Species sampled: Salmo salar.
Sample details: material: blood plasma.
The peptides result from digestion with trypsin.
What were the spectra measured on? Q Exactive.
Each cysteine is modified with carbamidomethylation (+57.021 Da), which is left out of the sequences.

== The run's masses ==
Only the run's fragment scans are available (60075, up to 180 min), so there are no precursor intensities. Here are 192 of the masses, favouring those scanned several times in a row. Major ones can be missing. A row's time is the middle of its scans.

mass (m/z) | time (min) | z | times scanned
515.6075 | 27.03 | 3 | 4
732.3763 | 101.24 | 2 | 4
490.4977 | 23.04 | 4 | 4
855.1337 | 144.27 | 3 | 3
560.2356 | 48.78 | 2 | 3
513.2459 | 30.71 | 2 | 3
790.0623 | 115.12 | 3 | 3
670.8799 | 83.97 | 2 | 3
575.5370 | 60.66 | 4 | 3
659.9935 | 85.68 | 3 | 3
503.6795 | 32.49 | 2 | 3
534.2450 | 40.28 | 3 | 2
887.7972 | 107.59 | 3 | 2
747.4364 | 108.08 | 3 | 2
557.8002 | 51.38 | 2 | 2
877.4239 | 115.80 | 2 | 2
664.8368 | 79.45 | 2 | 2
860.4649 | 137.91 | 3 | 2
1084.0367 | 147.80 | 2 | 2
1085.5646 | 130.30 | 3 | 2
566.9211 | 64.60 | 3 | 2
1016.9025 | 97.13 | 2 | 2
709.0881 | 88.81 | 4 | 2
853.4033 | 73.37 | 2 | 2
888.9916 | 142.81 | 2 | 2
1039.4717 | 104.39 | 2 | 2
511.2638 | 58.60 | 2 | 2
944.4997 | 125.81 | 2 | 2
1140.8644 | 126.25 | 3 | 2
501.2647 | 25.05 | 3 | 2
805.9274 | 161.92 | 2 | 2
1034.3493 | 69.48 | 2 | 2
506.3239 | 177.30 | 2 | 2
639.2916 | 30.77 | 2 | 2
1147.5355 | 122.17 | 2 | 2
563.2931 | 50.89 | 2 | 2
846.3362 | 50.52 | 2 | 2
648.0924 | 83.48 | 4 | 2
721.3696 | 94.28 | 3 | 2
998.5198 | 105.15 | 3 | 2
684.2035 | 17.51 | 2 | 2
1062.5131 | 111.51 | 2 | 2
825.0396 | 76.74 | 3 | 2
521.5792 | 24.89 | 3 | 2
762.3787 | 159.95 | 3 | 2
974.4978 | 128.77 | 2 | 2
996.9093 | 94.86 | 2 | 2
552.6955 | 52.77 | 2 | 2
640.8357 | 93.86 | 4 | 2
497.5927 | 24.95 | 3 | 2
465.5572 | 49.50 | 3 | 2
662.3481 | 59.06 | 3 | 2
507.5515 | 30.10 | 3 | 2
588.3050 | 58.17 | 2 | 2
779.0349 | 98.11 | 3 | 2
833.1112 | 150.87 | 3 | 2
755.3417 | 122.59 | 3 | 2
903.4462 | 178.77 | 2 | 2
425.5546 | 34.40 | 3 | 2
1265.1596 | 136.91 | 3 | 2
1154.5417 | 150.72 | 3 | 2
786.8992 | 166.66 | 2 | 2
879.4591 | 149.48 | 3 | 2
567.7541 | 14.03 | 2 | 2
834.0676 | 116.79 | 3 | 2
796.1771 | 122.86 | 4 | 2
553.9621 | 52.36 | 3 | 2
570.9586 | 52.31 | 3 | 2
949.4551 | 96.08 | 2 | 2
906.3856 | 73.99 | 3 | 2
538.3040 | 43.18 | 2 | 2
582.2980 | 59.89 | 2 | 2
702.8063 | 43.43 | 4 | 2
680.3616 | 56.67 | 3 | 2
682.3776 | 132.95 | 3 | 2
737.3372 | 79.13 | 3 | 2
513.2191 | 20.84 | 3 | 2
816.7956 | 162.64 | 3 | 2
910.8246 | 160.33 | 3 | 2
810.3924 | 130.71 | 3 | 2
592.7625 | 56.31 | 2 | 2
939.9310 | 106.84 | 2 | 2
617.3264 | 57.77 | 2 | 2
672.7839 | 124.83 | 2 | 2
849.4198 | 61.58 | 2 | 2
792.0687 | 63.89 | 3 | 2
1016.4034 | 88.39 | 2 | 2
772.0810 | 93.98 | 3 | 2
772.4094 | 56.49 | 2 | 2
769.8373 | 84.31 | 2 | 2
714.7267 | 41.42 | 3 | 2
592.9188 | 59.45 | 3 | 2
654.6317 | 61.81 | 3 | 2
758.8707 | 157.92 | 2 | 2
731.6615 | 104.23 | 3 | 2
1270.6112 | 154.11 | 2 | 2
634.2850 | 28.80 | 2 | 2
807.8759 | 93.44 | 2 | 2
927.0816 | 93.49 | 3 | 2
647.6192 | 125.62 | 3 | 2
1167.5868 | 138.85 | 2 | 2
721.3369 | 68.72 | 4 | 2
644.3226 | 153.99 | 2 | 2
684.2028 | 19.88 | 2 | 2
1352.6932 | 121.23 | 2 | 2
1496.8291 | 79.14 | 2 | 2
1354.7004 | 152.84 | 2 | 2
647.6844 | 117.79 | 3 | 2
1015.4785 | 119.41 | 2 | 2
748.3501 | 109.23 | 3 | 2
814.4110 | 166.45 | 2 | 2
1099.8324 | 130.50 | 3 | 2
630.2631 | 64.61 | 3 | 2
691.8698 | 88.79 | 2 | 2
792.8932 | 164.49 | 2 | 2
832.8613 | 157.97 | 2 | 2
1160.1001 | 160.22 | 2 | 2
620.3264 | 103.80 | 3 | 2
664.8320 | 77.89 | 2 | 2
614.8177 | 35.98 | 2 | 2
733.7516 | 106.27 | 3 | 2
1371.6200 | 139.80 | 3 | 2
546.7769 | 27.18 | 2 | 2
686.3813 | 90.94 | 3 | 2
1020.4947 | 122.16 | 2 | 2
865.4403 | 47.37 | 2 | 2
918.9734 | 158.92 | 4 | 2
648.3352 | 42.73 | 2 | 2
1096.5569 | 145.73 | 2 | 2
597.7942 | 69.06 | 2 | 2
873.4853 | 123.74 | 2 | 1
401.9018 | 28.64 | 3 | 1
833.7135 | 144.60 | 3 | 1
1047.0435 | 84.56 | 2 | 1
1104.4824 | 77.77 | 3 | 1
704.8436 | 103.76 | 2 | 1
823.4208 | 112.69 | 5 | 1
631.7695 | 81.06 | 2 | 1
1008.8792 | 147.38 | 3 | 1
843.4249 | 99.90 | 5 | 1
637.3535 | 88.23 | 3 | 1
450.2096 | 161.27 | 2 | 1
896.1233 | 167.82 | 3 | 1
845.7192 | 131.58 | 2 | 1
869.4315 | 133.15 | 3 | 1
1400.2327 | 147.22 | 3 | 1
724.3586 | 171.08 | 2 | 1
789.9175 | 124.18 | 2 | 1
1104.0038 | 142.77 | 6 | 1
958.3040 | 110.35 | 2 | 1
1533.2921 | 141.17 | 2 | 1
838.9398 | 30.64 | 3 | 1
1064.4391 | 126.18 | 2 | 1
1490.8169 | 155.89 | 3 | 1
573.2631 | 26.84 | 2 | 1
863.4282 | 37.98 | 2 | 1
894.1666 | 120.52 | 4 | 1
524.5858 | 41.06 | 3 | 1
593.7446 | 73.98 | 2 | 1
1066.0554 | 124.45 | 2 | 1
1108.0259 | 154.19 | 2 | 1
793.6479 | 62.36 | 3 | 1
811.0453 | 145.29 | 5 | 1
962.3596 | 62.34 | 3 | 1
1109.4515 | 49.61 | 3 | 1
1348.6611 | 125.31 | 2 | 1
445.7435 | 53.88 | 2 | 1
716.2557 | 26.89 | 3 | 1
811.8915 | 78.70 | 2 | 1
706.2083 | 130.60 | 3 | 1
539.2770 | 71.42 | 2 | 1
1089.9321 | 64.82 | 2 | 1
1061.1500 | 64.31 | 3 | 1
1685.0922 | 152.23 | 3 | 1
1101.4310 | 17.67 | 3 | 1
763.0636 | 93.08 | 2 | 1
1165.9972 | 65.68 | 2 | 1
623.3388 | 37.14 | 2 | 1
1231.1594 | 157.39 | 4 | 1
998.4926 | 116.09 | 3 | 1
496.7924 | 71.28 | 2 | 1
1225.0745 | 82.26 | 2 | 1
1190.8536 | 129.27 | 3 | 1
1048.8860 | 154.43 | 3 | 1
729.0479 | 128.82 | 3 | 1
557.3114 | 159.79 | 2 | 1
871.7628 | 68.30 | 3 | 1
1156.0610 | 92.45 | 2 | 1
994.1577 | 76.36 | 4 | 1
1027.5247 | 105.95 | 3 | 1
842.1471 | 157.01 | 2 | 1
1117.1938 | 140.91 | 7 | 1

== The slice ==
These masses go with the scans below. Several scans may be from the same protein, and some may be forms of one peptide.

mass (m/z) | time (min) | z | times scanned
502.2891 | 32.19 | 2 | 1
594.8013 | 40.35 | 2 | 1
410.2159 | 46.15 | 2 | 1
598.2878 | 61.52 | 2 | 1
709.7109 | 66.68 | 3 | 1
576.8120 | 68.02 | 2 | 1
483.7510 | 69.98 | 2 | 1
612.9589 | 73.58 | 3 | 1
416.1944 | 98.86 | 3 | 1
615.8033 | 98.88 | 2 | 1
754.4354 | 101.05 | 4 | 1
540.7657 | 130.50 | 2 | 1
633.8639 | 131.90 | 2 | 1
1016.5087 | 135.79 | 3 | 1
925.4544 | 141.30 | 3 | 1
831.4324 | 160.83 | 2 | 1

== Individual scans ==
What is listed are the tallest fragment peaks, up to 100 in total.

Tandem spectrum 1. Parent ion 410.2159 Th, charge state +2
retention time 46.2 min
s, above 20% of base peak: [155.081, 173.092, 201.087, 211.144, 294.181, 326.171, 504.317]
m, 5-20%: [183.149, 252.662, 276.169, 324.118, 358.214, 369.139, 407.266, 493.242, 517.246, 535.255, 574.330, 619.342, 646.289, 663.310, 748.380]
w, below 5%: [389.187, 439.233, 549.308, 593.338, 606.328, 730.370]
Assignment: AEDPLFK - 99%
What each peak is:
ion	m/z
y2+	294.18
y3+	407.27
y4+	504.32
y4++	252.66
y5+	619.34
y6+	748.38
b2+	201.09
y2-H2O+	276.17
y6-H2O+	730.37
a2+	173.09
int PL-CO	183.15
int PL	211.14
int DPL	326.17
int PLF	358.21

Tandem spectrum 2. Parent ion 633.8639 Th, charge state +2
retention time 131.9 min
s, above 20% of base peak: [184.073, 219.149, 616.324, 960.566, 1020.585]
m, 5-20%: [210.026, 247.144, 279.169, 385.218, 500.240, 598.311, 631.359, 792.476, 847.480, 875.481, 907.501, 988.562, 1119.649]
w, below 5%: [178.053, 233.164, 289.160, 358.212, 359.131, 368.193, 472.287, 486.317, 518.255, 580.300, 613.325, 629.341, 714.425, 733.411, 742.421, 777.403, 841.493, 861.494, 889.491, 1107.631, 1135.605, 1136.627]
Assignment: FVIDRPFLFL - 99%
What each peak is:
ion	m/z
y2+	279.17
y6+	792.48
y7+	907.50
y8+	1020.59
y9+	1119.65
b2+	247.14
b5+	631.36
b7+	875.48
b8+	988.56
y7-H2O+	889.49
a2+	219.15
a7+	847.48
a8+	960.57
int PFL	358.21
int IDR	385.22

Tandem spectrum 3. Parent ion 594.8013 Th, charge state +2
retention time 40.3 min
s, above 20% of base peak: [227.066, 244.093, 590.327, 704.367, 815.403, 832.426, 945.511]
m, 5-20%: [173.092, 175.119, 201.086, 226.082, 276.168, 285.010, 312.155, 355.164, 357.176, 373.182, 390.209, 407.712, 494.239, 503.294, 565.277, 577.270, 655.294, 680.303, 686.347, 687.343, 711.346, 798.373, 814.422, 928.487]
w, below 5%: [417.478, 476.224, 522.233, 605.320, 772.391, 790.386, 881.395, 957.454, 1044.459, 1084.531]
Assignment: DQLQNSLNTR - 99%
What each peak is:
ion	m/z
y1+	175.12
y2+	276.17
y3+	390.21
y4+	503.29
y5+	590.33
y6+	704.37
y7+	832.43
y8+	945.51
b2+	244.09
b3+	357.18
y3-NH3+	373.18
y6-NH3+	687.34
y7-H2O+	814.42
y7-NH3+	815.40
y7-H2O++	407.71
y8-NH3+	928.49
b2-H2O+	226.08
b2-NH3+	227.07

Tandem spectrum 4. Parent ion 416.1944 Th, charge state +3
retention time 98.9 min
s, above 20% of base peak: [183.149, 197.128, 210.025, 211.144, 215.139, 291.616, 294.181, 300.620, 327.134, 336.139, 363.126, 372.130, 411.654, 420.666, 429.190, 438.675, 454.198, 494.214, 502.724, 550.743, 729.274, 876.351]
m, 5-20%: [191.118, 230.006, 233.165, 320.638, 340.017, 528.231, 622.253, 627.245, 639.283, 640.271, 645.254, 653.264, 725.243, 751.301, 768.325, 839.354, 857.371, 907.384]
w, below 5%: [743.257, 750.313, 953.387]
Assignment: ELFAEDPLFK, carrying a calcium ion in place of two protons (+37.947 Da) at an undetermined site - 35% or something unlisted - 65%
What each peak is:
ion	m/z
y2+	294.18
y7+	857.37
y7++	429.19
y8++	502.72
b6+	743.26
b8+	953.39
y6-H2O+	768.33
y7-H2O+	839.35
y8-NH3++	494.21
b6-H2O+	725.24
a2+	215.14

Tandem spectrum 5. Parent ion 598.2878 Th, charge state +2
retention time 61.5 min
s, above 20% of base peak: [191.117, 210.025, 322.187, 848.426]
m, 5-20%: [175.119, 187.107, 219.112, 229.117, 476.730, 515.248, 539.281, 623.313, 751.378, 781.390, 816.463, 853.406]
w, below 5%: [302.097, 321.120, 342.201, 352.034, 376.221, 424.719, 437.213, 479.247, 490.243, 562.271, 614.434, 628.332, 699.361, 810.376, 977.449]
Assignment: FAEPQSVDFR - 99%
What each peak is:
ion	m/z
y1+	175.12
y2+	322.19
y3+	437.21
y5+	623.31
y6+	751.38
y7+	848.43
y7++	424.72
b2+	219.11
a2+	191.12
int SV	187.11

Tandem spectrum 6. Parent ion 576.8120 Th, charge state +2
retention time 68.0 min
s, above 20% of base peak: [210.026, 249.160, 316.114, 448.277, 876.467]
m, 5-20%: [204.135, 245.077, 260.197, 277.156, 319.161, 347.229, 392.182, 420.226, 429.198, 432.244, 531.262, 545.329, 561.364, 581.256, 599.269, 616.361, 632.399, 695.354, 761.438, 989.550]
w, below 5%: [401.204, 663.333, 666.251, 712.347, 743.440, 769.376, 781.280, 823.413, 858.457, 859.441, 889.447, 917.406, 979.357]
Assignment: no confident match

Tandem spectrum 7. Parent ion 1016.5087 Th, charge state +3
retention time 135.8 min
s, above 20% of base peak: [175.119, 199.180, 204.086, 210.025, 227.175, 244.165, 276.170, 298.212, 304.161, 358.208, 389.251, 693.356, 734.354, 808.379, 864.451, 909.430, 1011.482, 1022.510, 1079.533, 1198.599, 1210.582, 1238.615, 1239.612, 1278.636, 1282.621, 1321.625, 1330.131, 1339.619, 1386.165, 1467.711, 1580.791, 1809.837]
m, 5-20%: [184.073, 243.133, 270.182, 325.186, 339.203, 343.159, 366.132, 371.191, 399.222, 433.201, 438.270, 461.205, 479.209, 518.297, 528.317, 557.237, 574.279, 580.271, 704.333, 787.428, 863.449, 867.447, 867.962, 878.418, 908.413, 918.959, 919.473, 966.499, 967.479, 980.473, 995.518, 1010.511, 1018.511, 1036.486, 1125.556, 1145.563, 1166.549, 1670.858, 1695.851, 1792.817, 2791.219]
Assignment: FKLEQSYDLIDNLKEMGLTDLFEER picked at isotope +1 - 90%
What each peak is:
ion	m/z
y1+	175.12
y2+	304.16
y3+	433.20
y4+	580.27
y5+	693.36
y6+	808.38
y7+	909.43
y8+	1022.51
y9+	1079.53
y10+	1210.58
y11+	1339.62
y12+	1467.71
y12++	734.35
y13+	1580.79
y15+	1809.84
y17++	1018.51
y23++	1386.17
b2+	276.17
b3+	389.25
b4+	518.30
b8+	1011.48
b15++	918.96
y11-H2O+	1321.63
y15-NH3+	1792.82
parent-NH3+++	1010.51
int LI-CO	199.18
int LI	227.18
int LE	243.13
int IDN	343.16
int LEQ	371.19
int SYDL	479.21

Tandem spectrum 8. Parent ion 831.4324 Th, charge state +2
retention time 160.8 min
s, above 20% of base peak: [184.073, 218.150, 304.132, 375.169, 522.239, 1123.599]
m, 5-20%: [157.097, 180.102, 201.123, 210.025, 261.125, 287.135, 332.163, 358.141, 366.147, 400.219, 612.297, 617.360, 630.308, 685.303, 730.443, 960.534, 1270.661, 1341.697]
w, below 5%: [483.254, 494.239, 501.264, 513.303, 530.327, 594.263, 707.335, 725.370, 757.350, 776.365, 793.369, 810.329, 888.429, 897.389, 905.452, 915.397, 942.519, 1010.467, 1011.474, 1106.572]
Assignment: no reliable match

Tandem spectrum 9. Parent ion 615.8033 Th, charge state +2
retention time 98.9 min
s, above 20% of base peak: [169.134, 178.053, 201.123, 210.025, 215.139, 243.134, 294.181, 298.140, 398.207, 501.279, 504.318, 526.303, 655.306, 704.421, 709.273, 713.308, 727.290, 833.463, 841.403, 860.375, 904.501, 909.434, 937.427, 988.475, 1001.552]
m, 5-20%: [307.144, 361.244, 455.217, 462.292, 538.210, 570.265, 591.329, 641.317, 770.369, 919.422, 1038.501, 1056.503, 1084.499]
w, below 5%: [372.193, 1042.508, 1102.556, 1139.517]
Assignment: ELFAEDPLFK plus a sodium ion in place of a proton (+21.982 Da), site not determined - 90%
What each peak is:
ion	m/z
y2+	294.18
y4+	504.32
y6+	770.37
y7+	841.40
y8+	988.48
b2+	243.13
b6+	727.29
b8+	937.43
b9+	1084.50
b3-H2O+	372.19
b8-H2O+	919.42
a2+	215.14
a8+	909.43
a9+	1056.50

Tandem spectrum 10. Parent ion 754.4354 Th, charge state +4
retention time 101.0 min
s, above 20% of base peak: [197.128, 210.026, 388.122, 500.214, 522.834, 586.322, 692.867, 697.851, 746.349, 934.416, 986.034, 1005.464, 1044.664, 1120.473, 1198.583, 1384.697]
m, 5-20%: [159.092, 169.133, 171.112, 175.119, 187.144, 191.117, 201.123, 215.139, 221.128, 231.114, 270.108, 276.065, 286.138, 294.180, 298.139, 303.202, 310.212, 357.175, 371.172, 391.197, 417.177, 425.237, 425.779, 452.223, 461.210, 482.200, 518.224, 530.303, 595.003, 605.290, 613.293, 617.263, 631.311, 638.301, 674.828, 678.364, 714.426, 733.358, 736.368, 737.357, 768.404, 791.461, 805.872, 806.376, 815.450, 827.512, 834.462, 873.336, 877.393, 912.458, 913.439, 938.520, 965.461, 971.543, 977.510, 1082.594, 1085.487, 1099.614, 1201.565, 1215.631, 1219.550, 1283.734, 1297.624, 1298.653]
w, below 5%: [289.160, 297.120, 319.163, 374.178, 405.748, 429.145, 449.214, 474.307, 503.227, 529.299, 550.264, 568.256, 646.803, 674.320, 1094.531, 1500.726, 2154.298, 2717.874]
Assignment: no confident match

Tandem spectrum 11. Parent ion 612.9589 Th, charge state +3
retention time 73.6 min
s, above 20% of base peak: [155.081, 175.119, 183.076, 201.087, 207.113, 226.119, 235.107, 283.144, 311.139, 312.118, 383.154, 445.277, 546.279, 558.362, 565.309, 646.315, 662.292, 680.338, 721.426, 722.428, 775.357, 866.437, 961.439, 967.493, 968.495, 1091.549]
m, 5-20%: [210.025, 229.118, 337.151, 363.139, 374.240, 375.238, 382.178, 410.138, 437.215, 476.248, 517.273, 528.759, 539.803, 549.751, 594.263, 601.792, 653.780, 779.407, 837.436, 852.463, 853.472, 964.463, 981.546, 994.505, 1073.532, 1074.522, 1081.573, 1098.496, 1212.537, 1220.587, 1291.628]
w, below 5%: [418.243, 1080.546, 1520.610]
Assignment: AYYFAEPQSVDFRDK picked at isotope +1 - 99%
What each peak is:
ion	m/z
y3+	418.24
y4+	565.31
y5+	680.34
y6+	779.41
y7+	866.44
y8+	994.51
y9+	1091.55
y9++	546.28
y10+	1220.59
y11+	1291.63
y11++	646.32
b2+	235.11
y9-H2O+	1073.53
y9-NH3+	1074.52
y10-H2O++	601.79
a2+	207.11
int YFA	382.18

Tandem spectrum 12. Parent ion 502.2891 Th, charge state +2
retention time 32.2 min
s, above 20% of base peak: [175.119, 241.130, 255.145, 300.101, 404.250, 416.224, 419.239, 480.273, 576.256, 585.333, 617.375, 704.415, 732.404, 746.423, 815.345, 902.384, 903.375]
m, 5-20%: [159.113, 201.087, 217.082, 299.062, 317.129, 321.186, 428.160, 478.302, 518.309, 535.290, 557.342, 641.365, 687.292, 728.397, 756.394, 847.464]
Assignment: TREVVFPR - 99%
What each peak is:
ion	m/z
y1+	175.12
y3+	419.24
y4+	518.31
y5+	617.38
y6+	746.42
b5+	585.33
b6+	732.40
y2-NH3+	255.15
b2-NH3+	241.13
a5+	557.34

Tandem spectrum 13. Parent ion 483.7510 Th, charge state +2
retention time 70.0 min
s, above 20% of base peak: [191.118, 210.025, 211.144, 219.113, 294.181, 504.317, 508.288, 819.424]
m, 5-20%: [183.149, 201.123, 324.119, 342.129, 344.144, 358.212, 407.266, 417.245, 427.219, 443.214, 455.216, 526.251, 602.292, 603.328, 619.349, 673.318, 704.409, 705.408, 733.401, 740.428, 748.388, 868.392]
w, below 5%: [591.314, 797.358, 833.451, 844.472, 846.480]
Relative to scan 1, the neutral mass is about 147.07 Da heavier. Shared peaks include that scan's y2+, y3+, y4+, y5+ and y6+.
Assignment: FAEDPLFK - 99%
What each peak is:
ion	m/z
y2+	294.18
y3+	407.27
y4+	504.32
y5+	619.35
y6+	748.39
y7+	819.42
b2+	219.11
b6+	673.32
a2+	191.12
int PL-CO	183.15
int PL	211.14
int EDP-H2O	324.12
int EDP	342.13
int PLF	358.21
int EDPL	455.22

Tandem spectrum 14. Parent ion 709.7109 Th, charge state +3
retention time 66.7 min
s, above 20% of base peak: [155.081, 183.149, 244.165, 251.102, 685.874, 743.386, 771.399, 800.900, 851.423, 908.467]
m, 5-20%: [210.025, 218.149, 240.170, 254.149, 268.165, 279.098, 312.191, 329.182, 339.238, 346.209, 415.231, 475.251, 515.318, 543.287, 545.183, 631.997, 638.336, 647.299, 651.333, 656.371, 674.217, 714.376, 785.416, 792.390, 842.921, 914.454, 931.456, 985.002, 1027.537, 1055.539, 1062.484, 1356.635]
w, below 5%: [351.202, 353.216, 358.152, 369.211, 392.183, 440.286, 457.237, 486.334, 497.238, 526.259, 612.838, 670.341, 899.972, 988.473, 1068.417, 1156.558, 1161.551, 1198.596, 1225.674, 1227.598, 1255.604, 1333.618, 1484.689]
Assignment: not identified

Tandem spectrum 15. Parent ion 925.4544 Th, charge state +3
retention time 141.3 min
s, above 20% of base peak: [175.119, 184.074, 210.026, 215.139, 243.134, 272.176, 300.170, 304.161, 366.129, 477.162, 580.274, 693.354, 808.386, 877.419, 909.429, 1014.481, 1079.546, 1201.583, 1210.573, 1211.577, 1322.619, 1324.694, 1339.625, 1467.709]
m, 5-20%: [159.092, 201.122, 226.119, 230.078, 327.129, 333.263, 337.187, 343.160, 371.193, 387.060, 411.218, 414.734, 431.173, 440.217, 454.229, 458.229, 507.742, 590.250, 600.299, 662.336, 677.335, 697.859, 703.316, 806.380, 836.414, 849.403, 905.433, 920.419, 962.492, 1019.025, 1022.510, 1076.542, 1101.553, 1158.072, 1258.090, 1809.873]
Assignment: LEQSYDLIDNLKEMGLTDLFEER picked at isotope +3 - 80% or LEQSYDLIDN[+0.9840]LKEMGLTDLFEER picked at isotope +2 - 15%
What each peak is for the leading candidate:
ion	m/z
y1+	175.12
y2+	304.16
y4+	580.27
y5+	693.35
y6+	808.39
y7+	909.43
y8+	1022.51
y9+	1079.55
y10+	1210.57
y11+	1339.63
y12+	1467.71
y15+	1809.87
y15++	905.43
b2+	243.13
b3+	371.19
b4+	458.23
b7+	849.40
b8+	962.49
y11-NH3+	1322.62
b4-H2O+	440.22
a2+	215.14
int DN	230.08
int IDN	343.16
int SYD	366.13
y10+ iso1	1211.58

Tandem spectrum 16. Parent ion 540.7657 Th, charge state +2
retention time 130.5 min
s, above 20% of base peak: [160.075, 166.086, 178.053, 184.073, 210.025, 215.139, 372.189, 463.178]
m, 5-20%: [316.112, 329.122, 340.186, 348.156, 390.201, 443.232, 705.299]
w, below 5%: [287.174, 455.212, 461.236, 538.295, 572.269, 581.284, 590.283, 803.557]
Assignment: ELFAEDPLF - 99%
What each peak is:
ion	m/z
y1+	166.09
b3+	390.20
b4+	461.24
b5+	590.28
b6+	705.30
b3-H2O+	372.19
b4-H2O+	443.23
b5-H2O+	572.27
a2+	215.14
int AED	316.11
int FAE	348.16
int EDPL	455.21
int FAED	463.18

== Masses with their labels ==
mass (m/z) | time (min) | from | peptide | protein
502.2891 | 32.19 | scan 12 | TREVVFPR | Heparin cofactor 2 (A0A1S3RLE8)
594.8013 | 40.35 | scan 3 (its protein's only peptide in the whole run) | DQLQNSLNTR | Uncharacterized protein isoform X1 (A0ABM3F6M6) (rests on one peptide)
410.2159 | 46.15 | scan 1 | AEDPLFK | fetub
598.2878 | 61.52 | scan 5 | FAEPQSVDFR | Heparin cofactor 2 (A0A1S3RLE8)
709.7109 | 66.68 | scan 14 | no label | -
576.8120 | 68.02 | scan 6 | no label | -
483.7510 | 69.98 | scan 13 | FAEDPLFK | fetub
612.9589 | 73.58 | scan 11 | AYYFAEPQSVDFRDK picked at isotope +1 | Heparin cofactor 2 (A0A1S3RLE8)
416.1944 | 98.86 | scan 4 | ELFAEDPLFK with a calcium ion in place of two protons (+37.947 Da) (unlocalised) (only a guess) | fetub, if the peptide is right
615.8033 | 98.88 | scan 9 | ELFAEDPLFK plus a sodium ion in place of a proton (+21.982 Da), site not determined | fetub
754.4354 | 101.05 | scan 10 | no label | -
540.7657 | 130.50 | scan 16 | ELFAEDPLF | fetub
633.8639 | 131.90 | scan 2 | FVIDRPFLFL | Heparin cofactor 2 (A0A1S3RLE8)
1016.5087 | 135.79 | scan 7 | FKLEQSYDLIDNLKEMGLTDLFEER picked at isotope +1 | Heparin cofactor 2 (A0A1S3RLE8)
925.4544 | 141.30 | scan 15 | LEQSYDLIDNLKEMGLTDLFEER picked at isotope +3 (uncertain) | Heparin cofactor 2 (A0A1S3RLE8)
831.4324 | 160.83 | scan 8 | no label | -

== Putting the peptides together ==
- Scans 1, 9, 13 and 16: 4 peptides of Fetuin B (fetub, A0A1S3KK24). These scans cover residues 503-512 of its 515 residues. Scan 4 may belong here too.
- Scans 2, 5, 7, 11, 12 and 15: 6 peptides of Heparin cofactor 2 (LOC106603687, A0A1S3RLE8). These scans cover residues 256-270, 403-435 and 483-492 of its 513 residues.